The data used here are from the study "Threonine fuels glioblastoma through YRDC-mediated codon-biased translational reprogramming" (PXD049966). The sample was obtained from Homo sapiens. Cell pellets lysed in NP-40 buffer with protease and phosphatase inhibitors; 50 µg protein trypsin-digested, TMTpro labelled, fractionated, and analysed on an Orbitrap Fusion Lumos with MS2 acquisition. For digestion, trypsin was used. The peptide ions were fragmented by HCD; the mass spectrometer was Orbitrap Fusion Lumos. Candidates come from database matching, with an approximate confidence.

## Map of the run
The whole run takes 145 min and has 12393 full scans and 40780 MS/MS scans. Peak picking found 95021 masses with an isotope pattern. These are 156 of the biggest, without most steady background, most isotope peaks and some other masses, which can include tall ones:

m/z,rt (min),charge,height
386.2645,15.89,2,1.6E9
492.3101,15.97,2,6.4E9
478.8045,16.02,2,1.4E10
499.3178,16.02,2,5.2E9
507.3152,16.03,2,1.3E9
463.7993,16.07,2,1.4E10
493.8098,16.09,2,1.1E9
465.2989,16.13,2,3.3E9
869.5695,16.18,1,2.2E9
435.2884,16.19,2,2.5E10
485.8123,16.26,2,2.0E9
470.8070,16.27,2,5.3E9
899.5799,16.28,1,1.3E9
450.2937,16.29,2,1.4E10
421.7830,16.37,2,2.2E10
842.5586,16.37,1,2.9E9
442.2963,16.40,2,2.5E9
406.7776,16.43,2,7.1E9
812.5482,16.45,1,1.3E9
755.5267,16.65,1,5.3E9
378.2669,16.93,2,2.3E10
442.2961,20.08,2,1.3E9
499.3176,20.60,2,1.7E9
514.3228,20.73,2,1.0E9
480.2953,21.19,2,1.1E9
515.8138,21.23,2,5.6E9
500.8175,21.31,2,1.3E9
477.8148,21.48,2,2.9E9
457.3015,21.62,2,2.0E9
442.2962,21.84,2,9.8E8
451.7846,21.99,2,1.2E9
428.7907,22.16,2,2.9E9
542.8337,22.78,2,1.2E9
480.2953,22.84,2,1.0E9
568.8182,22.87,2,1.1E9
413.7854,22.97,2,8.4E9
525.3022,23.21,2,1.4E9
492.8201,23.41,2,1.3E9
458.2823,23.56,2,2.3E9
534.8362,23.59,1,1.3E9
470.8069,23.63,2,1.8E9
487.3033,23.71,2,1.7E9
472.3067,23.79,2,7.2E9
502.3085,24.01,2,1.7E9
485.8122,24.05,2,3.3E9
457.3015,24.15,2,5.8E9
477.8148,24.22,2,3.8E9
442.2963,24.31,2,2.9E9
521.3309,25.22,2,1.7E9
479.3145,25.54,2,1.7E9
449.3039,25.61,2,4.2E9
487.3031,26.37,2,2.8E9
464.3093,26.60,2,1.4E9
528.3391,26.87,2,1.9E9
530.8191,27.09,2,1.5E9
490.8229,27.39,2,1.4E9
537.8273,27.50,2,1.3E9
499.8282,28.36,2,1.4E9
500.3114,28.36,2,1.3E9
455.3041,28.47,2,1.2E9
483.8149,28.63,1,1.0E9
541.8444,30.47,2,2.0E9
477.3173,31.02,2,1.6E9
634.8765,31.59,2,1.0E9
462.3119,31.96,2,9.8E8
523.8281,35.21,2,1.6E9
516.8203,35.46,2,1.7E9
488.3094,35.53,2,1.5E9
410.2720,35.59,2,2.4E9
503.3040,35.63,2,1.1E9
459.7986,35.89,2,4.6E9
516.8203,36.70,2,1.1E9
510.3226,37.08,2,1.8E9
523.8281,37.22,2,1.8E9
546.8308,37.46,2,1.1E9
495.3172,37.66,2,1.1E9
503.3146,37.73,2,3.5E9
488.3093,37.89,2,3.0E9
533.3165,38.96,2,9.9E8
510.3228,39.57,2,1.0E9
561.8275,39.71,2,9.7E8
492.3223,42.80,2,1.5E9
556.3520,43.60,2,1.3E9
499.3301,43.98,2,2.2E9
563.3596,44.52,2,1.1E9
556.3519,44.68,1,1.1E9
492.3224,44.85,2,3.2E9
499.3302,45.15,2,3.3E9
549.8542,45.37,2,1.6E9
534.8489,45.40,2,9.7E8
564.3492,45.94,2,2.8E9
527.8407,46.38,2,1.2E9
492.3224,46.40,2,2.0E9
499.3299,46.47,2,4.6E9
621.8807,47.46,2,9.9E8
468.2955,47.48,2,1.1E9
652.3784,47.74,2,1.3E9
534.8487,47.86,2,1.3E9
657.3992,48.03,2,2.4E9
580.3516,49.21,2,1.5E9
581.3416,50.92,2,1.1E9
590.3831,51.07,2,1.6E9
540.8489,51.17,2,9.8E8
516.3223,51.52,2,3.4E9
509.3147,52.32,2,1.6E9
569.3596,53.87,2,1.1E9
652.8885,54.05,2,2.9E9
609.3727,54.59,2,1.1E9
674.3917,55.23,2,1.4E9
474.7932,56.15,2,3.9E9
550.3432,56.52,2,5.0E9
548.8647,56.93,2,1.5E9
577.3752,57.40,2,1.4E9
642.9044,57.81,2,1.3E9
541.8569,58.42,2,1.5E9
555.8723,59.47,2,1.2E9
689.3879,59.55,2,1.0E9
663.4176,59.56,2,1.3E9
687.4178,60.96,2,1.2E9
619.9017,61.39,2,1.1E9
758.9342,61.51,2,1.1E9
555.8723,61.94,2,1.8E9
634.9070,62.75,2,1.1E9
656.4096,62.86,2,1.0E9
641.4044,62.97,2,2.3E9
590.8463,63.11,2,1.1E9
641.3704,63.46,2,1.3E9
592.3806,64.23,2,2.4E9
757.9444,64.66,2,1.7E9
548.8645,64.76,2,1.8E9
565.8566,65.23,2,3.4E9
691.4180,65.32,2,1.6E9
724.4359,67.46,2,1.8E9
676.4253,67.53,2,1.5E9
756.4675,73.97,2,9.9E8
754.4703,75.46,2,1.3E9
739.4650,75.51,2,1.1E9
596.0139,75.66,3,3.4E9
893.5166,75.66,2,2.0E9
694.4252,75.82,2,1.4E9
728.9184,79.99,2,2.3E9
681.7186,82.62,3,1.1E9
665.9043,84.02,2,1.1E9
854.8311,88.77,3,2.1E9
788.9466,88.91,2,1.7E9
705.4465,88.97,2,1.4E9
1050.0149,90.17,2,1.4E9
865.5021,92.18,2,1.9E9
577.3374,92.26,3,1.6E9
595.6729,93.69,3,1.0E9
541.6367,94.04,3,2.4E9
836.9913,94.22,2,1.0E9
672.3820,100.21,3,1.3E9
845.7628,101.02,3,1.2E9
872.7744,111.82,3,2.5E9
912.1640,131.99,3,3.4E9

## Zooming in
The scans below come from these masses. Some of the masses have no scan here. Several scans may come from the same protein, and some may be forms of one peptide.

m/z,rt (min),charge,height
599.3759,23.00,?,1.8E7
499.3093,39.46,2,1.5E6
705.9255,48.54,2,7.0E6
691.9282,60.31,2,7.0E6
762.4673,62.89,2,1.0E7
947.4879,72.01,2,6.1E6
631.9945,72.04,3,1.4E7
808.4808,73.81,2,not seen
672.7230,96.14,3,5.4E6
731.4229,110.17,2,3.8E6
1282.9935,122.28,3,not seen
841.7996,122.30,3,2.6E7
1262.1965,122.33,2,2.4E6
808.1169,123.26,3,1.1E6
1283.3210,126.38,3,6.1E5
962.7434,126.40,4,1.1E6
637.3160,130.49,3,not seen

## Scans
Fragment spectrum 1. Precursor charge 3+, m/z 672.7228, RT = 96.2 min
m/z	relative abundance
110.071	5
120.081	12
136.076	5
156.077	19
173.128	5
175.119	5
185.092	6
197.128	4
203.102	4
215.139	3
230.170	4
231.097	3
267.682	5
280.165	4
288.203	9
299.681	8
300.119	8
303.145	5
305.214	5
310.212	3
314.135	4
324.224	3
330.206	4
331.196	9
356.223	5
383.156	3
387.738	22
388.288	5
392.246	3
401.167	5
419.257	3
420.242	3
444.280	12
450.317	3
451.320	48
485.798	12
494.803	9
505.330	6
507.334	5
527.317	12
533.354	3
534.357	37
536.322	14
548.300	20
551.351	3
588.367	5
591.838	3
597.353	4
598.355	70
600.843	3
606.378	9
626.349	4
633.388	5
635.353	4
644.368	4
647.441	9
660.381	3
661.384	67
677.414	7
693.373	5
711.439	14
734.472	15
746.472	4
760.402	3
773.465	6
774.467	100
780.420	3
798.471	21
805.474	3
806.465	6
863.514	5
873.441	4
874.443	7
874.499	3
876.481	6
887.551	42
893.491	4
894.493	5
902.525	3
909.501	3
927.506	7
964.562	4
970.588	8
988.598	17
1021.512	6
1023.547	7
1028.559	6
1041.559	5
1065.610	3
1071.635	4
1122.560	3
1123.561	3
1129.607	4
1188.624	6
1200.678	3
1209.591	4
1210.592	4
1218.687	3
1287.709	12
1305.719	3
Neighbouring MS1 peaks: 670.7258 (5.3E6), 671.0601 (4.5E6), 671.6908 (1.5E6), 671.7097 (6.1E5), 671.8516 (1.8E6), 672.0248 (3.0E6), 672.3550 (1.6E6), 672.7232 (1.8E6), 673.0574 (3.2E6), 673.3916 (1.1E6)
What it could be:
- (+304.21)-NELILTTESIM(+15.99)K(+304.21): firm, 99%
Fragment matches: int. TT-H2O at 185.092 | int. LT-H2O at 197.128 | int. TT at 203.102 | int. LT at 215.139 | int. TE at 231.097 | y2-CH4SO++ at 267.682 | y2++ at 299.681 | whole tag at 305.214 | y3-CH4SO++ at 324.224 | y3++ at 356.223 | b1 at 419.257 | y1 at 451.320 | y2-CH4SO at 534.357 | b2 at 548.300 | y2 at 598.355 | a3 at 633.388 | y3-CH4SO at 647.441 | b3 at 661.384 | y3 at 711.439 | y4-CH4SO at 734.472 | a4 at 746.472 | b4 at 774.467 | y4 at 798.471 | y5-CH4SO at 863.514 | b5 at 887.551 | y5-H2O at 909.501 | y5 at 927.506 | y6-CH4SO at 964.562 | b6-H2O at 970.588 | b6 at 988.598 | y6 at 1028.559 | y7-CH4SO at 1065.610 | b7-H2O at 1071.635 | y7 at 1129.607 | b8-H2O at 1200.678 | b8 at 1218.687 | b9-H2O at 1287.709 | b9 at 1305.719

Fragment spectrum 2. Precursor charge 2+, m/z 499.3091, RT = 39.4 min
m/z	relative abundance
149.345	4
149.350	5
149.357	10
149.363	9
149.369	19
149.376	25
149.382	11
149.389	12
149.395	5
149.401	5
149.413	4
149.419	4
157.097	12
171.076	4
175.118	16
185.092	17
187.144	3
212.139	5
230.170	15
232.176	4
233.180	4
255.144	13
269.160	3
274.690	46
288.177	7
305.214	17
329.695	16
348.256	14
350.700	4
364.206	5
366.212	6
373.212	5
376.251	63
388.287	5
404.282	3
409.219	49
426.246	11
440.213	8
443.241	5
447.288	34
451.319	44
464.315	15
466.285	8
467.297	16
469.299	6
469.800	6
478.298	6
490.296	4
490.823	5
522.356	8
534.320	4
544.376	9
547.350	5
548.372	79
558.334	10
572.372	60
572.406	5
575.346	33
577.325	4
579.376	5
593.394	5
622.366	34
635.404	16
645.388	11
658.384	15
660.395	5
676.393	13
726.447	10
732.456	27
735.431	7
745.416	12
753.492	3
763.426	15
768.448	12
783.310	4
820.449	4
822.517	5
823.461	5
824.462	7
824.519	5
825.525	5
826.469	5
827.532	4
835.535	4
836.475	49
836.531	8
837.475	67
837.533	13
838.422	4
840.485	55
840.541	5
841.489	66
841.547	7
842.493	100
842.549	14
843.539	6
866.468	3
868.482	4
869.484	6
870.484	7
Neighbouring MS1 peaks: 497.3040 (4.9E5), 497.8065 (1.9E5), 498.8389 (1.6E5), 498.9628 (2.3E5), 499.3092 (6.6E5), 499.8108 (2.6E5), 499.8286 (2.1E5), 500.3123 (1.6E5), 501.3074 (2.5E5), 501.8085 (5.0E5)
What it could be: unidentified

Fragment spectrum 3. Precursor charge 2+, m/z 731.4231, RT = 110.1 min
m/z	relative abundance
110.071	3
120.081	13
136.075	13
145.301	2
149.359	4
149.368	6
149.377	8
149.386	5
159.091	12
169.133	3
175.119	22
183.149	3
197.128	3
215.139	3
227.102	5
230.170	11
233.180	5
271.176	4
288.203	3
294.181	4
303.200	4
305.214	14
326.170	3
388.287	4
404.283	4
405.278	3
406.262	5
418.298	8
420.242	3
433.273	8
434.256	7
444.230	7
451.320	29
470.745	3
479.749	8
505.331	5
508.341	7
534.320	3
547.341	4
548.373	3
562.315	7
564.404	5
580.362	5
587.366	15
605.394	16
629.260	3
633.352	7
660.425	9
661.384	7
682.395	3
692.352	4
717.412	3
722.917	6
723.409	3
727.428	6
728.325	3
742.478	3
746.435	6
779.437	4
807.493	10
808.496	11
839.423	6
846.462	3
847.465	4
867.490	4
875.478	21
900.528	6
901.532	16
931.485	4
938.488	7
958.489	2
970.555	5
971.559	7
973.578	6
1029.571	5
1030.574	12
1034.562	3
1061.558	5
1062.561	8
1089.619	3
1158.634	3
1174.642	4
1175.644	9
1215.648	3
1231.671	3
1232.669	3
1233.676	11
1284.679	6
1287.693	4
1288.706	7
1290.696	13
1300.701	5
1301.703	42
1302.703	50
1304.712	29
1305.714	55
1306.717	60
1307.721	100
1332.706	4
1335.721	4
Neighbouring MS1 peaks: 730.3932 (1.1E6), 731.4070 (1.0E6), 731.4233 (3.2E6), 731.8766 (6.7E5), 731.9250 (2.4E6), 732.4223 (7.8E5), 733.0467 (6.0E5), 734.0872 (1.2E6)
What it could be:
- (+304.21)-QEALEWLIR: good, 90%
Fragment matches: immonium W at 159.091 | y1 at 175.119 | y2-NH3 at 271.176 | y2 at 288.203 | whole tag at 305.214 | a1 at 405.278 | b1 at 433.273 | a2 at 534.320 | b2 at 562.315 | y4 at 587.366 | b3 at 633.352 | b4 at 746.435 | b5 at 875.478 | y7 at 900.528 | y8 at 1029.571 | b6 at 1061.558 | b7 at 1174.642

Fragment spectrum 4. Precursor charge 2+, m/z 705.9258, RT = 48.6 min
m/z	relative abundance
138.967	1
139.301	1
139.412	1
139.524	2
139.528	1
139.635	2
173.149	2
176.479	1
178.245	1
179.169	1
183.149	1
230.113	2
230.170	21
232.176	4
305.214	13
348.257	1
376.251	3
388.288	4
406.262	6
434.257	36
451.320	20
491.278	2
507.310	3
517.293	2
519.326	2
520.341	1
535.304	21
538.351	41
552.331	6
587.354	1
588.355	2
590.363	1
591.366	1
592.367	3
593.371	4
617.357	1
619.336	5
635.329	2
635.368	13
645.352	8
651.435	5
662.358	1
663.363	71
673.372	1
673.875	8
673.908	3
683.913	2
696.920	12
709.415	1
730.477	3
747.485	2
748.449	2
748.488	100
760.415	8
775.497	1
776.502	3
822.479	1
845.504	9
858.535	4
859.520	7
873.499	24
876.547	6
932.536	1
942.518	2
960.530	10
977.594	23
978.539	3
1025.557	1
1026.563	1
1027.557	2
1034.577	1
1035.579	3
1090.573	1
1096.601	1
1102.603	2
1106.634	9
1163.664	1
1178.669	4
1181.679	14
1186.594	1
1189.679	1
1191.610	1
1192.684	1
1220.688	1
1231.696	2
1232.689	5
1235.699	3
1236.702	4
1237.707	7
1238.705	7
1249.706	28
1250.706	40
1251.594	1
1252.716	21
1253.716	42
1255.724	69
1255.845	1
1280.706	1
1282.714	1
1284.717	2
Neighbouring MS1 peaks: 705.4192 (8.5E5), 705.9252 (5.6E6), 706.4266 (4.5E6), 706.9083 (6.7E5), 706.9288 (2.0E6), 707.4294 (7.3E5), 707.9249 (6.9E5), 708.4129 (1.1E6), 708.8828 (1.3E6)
What it could be:
- (+304.21)-ETQPISK(+304.21): firm, 99%
Fragment matches: int. TQ at 230.113 | whole tag at 305.214 | a1 at 406.262 | b1 at 434.257 | y1 at 451.320 | a2 at 507.310 | b2-H2O at 517.293 | y2-H2O at 520.341 | b2 at 535.304 | y2 at 538.351 | a3 at 635.368 | b3-H2O at 645.352 | y3 at 651.435 | b3 at 663.363 | prec-H2O++ at 696.920 | y4-H2O at 730.477 | y4 at 748.488 | b4 at 760.415 | a5 at 845.504 | y5-H2O at 858.535 | y5-NH3 at 859.520 | b5 at 873.499 | y5 at 876.547 | a6 at 932.536 | b6-H2O at 942.518 | b6 at 960.530 | y6 at 977.594

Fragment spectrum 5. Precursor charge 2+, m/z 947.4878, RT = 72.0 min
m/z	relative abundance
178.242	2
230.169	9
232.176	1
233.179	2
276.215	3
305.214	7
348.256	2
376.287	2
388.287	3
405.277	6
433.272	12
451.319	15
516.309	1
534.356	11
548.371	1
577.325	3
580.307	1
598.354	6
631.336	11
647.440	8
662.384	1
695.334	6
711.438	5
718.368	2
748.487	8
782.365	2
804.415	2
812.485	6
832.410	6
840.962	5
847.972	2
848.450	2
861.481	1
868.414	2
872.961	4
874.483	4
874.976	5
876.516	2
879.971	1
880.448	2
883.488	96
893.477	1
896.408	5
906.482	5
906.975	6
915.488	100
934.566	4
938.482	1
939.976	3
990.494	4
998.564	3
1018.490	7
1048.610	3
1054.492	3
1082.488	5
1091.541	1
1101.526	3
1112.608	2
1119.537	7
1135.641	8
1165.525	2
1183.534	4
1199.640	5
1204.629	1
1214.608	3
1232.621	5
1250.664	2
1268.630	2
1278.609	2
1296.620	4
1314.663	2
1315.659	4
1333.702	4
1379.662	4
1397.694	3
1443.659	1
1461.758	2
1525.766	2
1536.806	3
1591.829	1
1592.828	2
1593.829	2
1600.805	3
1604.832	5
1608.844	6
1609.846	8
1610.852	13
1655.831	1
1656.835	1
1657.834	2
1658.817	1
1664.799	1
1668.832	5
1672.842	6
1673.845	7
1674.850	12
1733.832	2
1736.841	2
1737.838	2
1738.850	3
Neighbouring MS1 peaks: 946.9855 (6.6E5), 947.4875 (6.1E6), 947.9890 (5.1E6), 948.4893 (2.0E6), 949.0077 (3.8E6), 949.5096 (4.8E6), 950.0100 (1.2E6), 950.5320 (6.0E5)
What it could be:
- (+304.21)-QM(+15.99)DSNWTLM(+15.99)K(+304.21): firm, 99%
Fragment matches: whole tag at 305.214 | a1 at 405.277 | b1 at 433.272 | y1 at 451.319 | b2-CH4SO at 516.309 | y2-CH4SO at 534.356 | b2 at 580.307 | y2 at 598.354 | b3-CH4SO at 631.336 | y3-CH4SO at 647.440 | b3 at 695.334 | y3 at 711.438 | b4-CH4SO at 718.368 | y4-CH4SO at 748.487 | b4 at 782.365 | y4 at 812.485 | b5-CH4SO at 832.410 | a5 at 868.414 | b5 at 896.408 | prec-CH4SO++ at 915.488 | y5-CH4SO at 934.566 | prec-H2O++ at 938.482 | y5 at 998.564 | b6-CH4SO at 1018.490 | y6-CH4SO at 1048.610 | a6 at 1054.492 | b6 at 1082.488 | y6 at 1112.608 | b7-CH4SO at 1119.537 | y7-CH4SO at 1135.641 | b7-H2O at 1165.525 | b7 at 1183.534 | y7 at 1199.640 | b8-CH4SO at 1232.621 | y8-CH4SO at 1250.664 | a8 at 1268.630 | b8-H2O at 1278.609 | b8 at 1296.620 | y8 at 1314.663 | b9-CH4SO at 1379.662 | y9-CH4SO at 1397.694 | b9 at 1443.659

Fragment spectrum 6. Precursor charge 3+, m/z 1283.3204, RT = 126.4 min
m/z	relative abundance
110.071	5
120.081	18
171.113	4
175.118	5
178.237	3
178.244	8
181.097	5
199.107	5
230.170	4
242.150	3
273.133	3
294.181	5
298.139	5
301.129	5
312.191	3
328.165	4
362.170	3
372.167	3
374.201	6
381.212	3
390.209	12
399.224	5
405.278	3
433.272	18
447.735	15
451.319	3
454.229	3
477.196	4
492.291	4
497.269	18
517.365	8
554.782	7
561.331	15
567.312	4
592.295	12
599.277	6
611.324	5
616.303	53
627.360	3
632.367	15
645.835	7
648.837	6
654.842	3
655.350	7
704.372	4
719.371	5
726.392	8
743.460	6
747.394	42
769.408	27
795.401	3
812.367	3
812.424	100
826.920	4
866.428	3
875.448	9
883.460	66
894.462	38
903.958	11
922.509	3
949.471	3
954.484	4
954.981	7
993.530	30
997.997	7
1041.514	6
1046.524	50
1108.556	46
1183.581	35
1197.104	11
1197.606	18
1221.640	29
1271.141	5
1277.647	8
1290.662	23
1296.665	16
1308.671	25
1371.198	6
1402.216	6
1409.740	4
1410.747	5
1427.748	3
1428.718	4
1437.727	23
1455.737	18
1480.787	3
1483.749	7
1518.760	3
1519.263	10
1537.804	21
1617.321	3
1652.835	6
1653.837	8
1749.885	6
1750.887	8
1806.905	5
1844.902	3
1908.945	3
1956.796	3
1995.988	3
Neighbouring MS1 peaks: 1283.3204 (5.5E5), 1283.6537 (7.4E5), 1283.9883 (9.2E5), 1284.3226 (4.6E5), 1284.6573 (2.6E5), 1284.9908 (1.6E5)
What it could be:
- (+304.21)-QQADFVDLSFPTISSTGPN(+0.98)GAIIHYAPVPETNR: firm, 99%
Fragment matches: immonium H at 110.071 | immonium F at 120.081 | int. PT-CO at 171.113 | y1 at 175.118 | int. PT-H2O at 181.097 | int. PT at 199.107 | int. GAI at 242.150 | int. HY-CO at 273.133 | int. PVP at 294.181 | int. HY at 301.129 | int. PTI at 312.191 | int. DFV at 362.170 | int. HYA at 372.167 | y3 at 390.209 | int. PTIS at 399.224 | a1 at 405.278 | b1 at 433.272 | int. PN(+0.98)GAI at 454.229 | int. DFVD at 477.196 | b2 at 561.331 | int. PN(+0.98)GAII at 567.312 | y10++ at 592.295 | y5-NH3 at 599.277 | y5 at 616.303 | b3 at 632.367 | y11++ at 648.837 | b4 at 747.394 | y14++ at 769.408 | y7-NH3 at 795.401 | y7 at 812.424 | y15++ at 826.920 | y8-NH3 at 866.428 | y16++ at 875.448 | y8 at 883.460 | b5 at 894.462 | y17++ at 903.958 | y18++ at 954.484 | y18++ iso1 at 954.981 | b6 at 993.530 | y19++ at 997.997 | y20++ at 1041.514 | y9 at 1046.524 | b7 at 1108.556 | y10 at 1183.581 | y23++ at 1197.104 | y23++ iso1 at 1197.606 | b8 at 1221.640 | prec-NH3+++ at 1277.647 | b9-H2O at 1290.662 | y11 at 1296.665 | b9 at 1308.671 | y12 at 1409.740 | y12 iso1 at 1410.747 | a10 at 1427.748 | b10-H2O at 1437.727 | b10 at 1455.737 | y13 at 1480.787 | b26++ at 1518.760 | b26++ iso1 at 1519.263 | y14 at 1537.804 | y15 at 1652.835 | b12 at 1653.837 | y16 at 1749.885 | y16 iso1 at 1750.887 | y17 at 1806.905

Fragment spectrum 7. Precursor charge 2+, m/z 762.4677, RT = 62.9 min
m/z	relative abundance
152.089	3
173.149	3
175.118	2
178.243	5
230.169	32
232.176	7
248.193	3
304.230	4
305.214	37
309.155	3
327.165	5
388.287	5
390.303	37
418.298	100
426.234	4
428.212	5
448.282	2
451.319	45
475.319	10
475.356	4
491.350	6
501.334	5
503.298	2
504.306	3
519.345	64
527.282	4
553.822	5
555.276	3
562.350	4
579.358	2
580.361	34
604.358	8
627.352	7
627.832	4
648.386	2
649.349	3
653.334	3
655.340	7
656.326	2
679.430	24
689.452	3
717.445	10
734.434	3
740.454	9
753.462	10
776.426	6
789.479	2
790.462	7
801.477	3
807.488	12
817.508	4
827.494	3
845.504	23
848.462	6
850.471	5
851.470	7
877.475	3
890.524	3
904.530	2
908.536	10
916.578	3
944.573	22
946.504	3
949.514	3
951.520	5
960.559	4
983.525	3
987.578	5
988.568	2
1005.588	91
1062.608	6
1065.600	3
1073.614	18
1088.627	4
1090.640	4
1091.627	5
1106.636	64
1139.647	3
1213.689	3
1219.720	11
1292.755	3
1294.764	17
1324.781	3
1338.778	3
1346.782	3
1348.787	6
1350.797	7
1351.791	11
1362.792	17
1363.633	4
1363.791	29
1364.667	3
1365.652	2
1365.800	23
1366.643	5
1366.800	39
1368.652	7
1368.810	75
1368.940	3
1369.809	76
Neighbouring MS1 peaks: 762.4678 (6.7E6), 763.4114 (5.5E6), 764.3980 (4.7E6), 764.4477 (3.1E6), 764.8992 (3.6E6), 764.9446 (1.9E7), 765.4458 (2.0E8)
What it could be:
- (+304.21)-ITPTQVEK(+304.21): firm, 99%
Fragment matches: whole tag at 305.214 | int. PTQ-H2O at 309.155 | int. PTQ at 327.165 | a1 at 390.303 | b1 at 418.298 | int. PTQV at 426.234 | int. TPTQ at 428.212 | y1 at 451.319 | a2 at 491.350 | b2-H2O at 501.334 | y6++ at 503.298 | b2 at 519.345 | y7++ at 553.822 | int. PTQVE at 555.276 | y2-H2O at 562.350 | y2 at 580.361 | y3 at 679.430 | a4 at 689.452 | b4 at 717.445 | prec-H2O++ at 753.462 | y4-H2O at 789.479 | y4-NH3 at 790.462 | y4 at 807.488 | a5 at 817.508 | b5-H2O at 827.494 | b5 at 845.504 | y5-H2O at 890.524 | y5 at 908.536 | a6 at 916.578 | b6 at 944.573 | y6-H2O at 987.578 | y6-NH3 at 988.568 | y6 at 1005.588 | b7 at 1073.614 | y7-H2O at 1088.627 | y7 at 1106.636

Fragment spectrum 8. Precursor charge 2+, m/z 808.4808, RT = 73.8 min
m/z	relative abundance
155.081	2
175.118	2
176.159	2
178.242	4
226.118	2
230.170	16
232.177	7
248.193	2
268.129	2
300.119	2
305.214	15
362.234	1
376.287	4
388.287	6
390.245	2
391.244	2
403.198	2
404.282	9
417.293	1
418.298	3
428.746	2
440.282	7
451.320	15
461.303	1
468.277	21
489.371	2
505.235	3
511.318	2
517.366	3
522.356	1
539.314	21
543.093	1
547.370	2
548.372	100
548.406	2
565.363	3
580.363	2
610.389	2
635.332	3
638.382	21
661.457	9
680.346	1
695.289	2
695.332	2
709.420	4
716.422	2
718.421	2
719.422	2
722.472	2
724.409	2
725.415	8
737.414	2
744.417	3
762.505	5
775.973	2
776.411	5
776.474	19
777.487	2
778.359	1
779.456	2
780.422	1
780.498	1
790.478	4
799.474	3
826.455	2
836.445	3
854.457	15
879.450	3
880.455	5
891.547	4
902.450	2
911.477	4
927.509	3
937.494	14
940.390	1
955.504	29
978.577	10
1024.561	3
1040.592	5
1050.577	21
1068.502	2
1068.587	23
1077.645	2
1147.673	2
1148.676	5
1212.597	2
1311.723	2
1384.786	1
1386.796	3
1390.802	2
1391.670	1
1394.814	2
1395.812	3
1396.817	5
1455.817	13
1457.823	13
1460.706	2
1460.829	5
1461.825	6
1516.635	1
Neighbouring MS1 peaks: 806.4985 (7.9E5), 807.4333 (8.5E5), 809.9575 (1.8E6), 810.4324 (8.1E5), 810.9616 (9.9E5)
What it could be:
- (+304.21)-YAVSETIPK(+304.21): firm, 99%
Fragment matches: whole tag at 305.214 | a1 at 440.282 | y1 at 451.320 | b1 at 468.277 | a2 at 511.318 | b2 at 539.314 | y2 at 548.372 | a3 at 610.389 | b3 at 638.382 | y3 at 661.457 | b4 at 725.415 | y4 at 762.505 | prec-H2O++ at 799.474 | b5-H2O at 836.445 | b5 at 854.457 | y5 at 891.547 | a6 at 927.509 | b6-H2O at 937.494 | b6 at 955.504 | y6 at 978.577 | a7 at 1040.592 | b7-H2O at 1050.577 | b7 at 1068.587 | y7 at 1077.645 | y8 at 1148.676

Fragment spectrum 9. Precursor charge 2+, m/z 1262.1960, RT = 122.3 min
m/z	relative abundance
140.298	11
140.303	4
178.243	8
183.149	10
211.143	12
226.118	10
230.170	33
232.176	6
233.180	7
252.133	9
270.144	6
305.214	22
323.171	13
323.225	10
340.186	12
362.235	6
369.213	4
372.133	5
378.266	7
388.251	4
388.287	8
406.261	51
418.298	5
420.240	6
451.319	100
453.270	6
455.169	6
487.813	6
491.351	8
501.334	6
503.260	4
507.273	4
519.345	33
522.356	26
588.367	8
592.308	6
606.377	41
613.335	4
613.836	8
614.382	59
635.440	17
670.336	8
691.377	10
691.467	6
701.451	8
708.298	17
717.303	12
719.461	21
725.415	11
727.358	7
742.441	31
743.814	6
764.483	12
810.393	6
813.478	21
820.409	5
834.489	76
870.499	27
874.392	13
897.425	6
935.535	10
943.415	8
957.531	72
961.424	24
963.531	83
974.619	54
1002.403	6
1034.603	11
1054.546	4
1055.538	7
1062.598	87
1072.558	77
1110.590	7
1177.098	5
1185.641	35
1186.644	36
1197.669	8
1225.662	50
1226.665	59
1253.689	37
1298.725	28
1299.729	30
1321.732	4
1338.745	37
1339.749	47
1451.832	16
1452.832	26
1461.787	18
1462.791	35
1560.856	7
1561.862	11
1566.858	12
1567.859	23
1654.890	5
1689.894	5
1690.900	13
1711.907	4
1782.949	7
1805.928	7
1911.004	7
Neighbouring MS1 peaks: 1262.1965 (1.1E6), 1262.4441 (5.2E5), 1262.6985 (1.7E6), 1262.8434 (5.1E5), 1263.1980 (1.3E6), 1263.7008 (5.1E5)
What it could be:
- (+304.21)-TLSLDEVYLIDSGAQYK(+304.21): firm, 99%
Fragment matches: whole tag at 305.214 | a1 at 378.266 | b1 at 406.261 | y1 at 451.319 | a2 at 491.351 | b2-H2O at 501.334 | b2 at 519.345 | b3-H2O at 588.367 | b3 at 606.377 | y2 at 614.382 | a4 at 691.467 | b4-H2O at 701.451 | b4 at 719.461 | y3-NH3 at 725.415 | y3 at 742.441 | y4 at 813.478 | b5 at 834.489 | y5 at 870.499 | a6 at 935.535 | y6 at 957.531 | b6 at 963.531 | a7 at 1034.603 | y7-H2O at 1054.546 | y7-NH3 at 1055.538 | b7 at 1062.598 | y7 at 1072.558 | y8 at 1185.641 | y8 iso1 at 1186.644 | a8 at 1197.669 | b8 at 1225.662 | b8 iso1 at 1226.665 | prec-NH3++ at 1253.689 | y9 at 1298.725 | y9 iso1 at 1299.729 | b9 at 1338.745 | b9 iso1 at 1339.749 | b10 at 1451.832 | b10 iso1 at 1452.832 | y10 at 1461.787 | y11 at 1560.856 | y11 iso1 at 1561.862 | b11 at 1566.858 | y12 at 1689.894

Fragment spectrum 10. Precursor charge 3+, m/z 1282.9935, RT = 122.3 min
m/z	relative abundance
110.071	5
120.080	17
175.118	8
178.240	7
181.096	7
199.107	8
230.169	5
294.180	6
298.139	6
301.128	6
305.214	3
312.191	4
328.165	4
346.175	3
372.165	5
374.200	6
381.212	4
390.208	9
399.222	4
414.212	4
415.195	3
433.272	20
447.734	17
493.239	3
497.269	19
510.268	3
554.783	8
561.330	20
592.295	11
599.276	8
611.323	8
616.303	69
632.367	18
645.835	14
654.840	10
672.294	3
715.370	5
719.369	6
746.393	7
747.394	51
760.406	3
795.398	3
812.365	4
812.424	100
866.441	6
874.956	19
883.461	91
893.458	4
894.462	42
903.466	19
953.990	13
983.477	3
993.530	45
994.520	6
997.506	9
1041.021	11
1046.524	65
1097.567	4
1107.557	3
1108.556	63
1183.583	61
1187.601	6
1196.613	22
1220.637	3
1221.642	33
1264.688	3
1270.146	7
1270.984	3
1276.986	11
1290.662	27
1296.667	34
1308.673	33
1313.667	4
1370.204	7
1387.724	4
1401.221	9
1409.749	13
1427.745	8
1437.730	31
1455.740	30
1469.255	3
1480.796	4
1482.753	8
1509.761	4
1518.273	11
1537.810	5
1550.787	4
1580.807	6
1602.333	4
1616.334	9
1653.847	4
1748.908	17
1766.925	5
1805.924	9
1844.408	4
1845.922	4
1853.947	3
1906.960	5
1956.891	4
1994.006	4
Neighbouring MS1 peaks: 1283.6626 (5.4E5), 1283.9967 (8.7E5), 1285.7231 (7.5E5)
Against scan 6, this peptide measures about 0.98 Da lighter. The peaks in common include scan 6's y8, y9, y10, y10++, y11, y12, y13 and y14. Shifted by that mass, divided by the ion's charge: that scan's b26++ to 1518.273, y16 to 1748.908, y16++ to 874.956, y17 to 1805.924, y17++ to 903.466.
What it could be:
- (+304.21)-QQADFVDLSFPTISSTGPNGAIIHYAPVPETNR: firm, 99%
Fragment matches: immonium H at 110.071 | immonium F at 120.080 | y1 at 175.118 | int. PT-H2O at 181.096 | int. PT at 199.107 | int. PVP at 294.180 | int. HY at 301.128 | whole tag at 305.214 | int. PTI at 312.191 | int. FPT-H2O at 328.165 | int. FPT at 346.175 | int. HYA at 372.165 | y3 at 390.208 | int. PTIS at 399.222 | int. IHY at 414.212 | b1 at 433.272 | b2 at 561.330 | y10++ at 592.295 | y5-NH3 at 599.276 | y5 at 616.303 | b3 at 632.367 | y6 at 715.370 | b4 at 747.394 | y14-H2O++ at 760.406 | y7-NH3 at 795.398 | y7 at 812.424 | y8-NH3 at 866.441 | y16++ at 874.956 | y8 at 883.461 | b5 at 894.462 | y17++ at 903.466 | y18++ at 953.990 | b6 at 993.530 | y19++ at 997.506 | y20++ at 1041.021 | y9 at 1046.524 | y21++ at 1097.567 | b7 at 1108.556 | y10 at 1183.583 | y23-H2O++ at 1187.601 | y23++ at 1196.613 | b8 at 1221.642 | y24++ at 1270.146 | prec-H2O+++ at 1276.986 | b9-H2O at 1290.662 | y11 at 1296.667 | b9 at 1308.673 | y25++ at 1313.667 | y26++ at 1370.204 | b24++ at 1401.221 | y12 at 1409.749 | a10 at 1427.745 | b10-H2O at 1437.730 | b10 at 1455.740 | y13 at 1480.796 | b25++ at 1482.753 | b26-NH3++ at 1509.761 | b26++ at 1518.273 | y14 at 1537.810 | y29++ at 1550.787 | b28++ at 1616.334 | b12 at 1653.847 | y16 at 1748.908 | b13 at 1766.925 | y17 at 1805.924 | b14 at 1853.947 | y18 at 1906.960 | y19 at 1994.006

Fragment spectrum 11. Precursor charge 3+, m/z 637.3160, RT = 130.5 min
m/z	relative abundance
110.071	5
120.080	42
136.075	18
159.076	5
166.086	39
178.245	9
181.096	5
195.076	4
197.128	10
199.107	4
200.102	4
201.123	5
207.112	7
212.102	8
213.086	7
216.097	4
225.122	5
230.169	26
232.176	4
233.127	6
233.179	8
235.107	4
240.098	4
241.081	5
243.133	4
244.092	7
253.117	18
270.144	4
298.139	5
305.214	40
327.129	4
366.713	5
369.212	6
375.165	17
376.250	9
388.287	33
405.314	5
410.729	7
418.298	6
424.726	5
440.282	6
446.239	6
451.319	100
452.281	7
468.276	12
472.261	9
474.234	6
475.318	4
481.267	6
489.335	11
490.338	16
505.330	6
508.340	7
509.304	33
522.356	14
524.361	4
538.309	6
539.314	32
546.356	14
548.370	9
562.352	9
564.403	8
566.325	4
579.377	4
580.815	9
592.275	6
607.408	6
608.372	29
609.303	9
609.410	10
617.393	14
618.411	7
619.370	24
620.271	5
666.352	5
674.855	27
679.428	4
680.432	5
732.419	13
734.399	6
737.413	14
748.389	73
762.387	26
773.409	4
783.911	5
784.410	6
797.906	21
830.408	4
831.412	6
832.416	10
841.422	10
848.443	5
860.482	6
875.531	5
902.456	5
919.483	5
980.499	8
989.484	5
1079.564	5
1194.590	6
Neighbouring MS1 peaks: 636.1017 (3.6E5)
What it could be: no confident match

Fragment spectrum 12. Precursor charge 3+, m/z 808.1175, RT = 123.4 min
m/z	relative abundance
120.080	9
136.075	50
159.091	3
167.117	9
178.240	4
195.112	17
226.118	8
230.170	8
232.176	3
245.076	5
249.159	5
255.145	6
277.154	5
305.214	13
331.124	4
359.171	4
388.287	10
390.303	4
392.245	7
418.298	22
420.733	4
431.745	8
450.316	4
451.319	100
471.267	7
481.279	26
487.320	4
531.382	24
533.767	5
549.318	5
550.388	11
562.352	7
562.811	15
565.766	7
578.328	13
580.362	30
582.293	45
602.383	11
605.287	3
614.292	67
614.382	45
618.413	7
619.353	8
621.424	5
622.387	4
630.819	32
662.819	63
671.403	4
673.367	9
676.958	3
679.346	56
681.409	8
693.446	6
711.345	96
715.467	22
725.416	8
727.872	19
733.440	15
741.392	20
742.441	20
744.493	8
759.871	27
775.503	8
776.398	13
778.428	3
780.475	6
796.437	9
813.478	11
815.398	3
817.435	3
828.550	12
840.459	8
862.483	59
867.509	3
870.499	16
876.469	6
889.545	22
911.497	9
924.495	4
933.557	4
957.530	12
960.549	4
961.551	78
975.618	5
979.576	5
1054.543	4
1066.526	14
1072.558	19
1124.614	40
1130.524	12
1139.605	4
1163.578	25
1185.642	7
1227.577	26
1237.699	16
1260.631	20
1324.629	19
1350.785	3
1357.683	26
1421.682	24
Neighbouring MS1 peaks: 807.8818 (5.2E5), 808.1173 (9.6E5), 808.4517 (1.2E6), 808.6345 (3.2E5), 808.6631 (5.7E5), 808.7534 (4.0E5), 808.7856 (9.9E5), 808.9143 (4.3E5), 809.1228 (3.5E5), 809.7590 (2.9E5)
Against scan 9, the neutral mass is about 101.05 Da lighter. Recurring here: that scan's y1, y2, y3, y4, y5, y6, y7 and y8. Moved by the same mass: that scan's b2 to 418.298 (b1 here), b4 to 618.413 (b3 here), b5 to 733.440 (b4 here), b6 to 862.483 (b5 here), b7 to 961.551 (b6 here).
What it could be:
- (+304.21)-LSLDEVYLIDSGAQYK(+304.21): firm, 99%
Fragment matches: immonium Y at 136.075 | whole tag at 305.214 | int. DSGA at 331.124 | a1 at 390.303 | b1 at 418.298 | y1 at 451.319 | b2-H2O at 487.320 | y2 at 614.382 | b3 at 618.413 | y3-NH3 at 725.416 | b4 at 733.440 | y3 at 742.441 | y4 at 813.478 | b5 at 862.483 | y5 at 870.499 | a6 at 933.557 | y6 at 957.530 | b6 at 961.551 | y7-H2O at 1054.543 | y7 at 1072.558 | b7 at 1124.614 | y8 at 1185.642 | b8 at 1237.699 | b9 at 1350.785

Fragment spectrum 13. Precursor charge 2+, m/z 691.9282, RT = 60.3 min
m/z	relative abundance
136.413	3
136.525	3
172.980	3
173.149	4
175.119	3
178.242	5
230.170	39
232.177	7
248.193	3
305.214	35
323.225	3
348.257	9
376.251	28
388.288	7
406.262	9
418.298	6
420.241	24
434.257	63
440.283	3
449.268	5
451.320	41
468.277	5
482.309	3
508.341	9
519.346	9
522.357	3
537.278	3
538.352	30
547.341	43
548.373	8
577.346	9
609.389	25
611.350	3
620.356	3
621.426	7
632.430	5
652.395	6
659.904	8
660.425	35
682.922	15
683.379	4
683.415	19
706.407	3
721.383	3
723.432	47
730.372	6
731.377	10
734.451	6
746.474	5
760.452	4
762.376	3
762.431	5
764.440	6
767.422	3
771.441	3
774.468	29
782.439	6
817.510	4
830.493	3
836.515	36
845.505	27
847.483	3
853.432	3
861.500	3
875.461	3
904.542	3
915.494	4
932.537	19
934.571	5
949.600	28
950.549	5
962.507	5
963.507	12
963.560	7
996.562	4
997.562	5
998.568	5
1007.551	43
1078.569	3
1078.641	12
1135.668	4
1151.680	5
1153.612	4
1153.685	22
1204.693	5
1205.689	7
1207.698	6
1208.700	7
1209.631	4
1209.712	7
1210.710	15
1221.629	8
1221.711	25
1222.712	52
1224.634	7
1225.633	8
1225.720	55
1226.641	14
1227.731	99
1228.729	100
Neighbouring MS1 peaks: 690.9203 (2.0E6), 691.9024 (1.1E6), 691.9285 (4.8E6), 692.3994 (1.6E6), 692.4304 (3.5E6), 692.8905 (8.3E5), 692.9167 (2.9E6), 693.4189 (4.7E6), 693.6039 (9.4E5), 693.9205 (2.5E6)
What it could be:
- (+304.21)-EIINASK(+304.21): firm, 99%
Fragment matches: whole tag at 305.214 | a1 at 406.262 | b1 at 434.257 | y1 at 451.320 | a2 at 519.346 | y2 at 538.352 | b2 at 547.341 | y3 at 609.389 | a3 at 632.430 | b3 at 660.425 | prec-H2O++ at 682.922 | prec-NH3++ at 683.415 | y4-NH3 at 706.407 | y4 at 723.432 | a4 at 746.474 | b4 at 774.468 | a5 at 817.510 | y5 at 836.515 | b5 at 845.505 | a6 at 904.542 | b6 at 932.537 | y6 at 949.600

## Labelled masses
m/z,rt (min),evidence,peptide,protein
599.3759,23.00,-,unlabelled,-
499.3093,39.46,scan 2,unlabelled,-
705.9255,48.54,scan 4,(+304.21)-ETQPISK(+304.21),XPNPEP1
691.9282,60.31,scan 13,(+304.21)-EIINASK(+304.21),POLR3A
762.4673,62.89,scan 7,(+304.21)-ITPTQVEK(+304.21),POLR3A
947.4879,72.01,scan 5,(+304.21)-QM(+15.99)DSNWTLM(+15.99)K(+304.21),XPNPEP1
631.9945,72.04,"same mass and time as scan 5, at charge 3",(+304.21)-QM(+15.99)DSNWTLM(+15.99)K(+304.21),XPNPEP1
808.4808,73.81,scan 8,(+304.21)-YAVSETIPK(+304.21),XPNPEP1
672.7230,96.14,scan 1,(+304.21)-NELILTTESIM(+15.99)K(+304.21),POLR3A
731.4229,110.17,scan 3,(+304.21)-QEALEWLIR,XPNPEP1
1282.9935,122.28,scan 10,(+304.21)-QQADFVDLSFPTISSTGPNGAIIHYAPVPETNR,XPNPEP1
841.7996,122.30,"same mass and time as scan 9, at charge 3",(+304.21)-TLSLDEVYLIDSGAQYK(+304.21),XPNPEP1
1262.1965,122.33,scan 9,(+304.21)-TLSLDEVYLIDSGAQYK(+304.21),XPNPEP1
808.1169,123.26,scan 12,(+304.21)-LSLDEVYLIDSGAQYK(+304.21),XPNPEP1
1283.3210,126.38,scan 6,(+304.21)-QQADFVDLSFPTISSTGPN(+0.98)GAIIHYAPVPETNR,XPNPEP1
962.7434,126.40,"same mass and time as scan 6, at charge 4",(+304.21)-QQADFVDLSFPTISSTGPN(+0.98)GAIIHYAPVPETNR,XPNPEP1
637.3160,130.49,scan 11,unlabelled,-

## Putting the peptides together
- Scans 1, 7 and 13: 3 peptides of DNA-directed RNA polymerase III subunit RPC1 (POLR3A, O14802). These scans cover residues 943-954, 1006-1013 and 1072-1078 of its 1390 residues.
- Scans 3, 4, 5, 6, 8, 9, 10 and 12: 7 peptides of Xaa-Pro aminopeptidase 1 (XPNPEP1, Q9NQW7). These scans cover residues 85-94, 296-304, 372-421 and 606-621 of its 623 residues.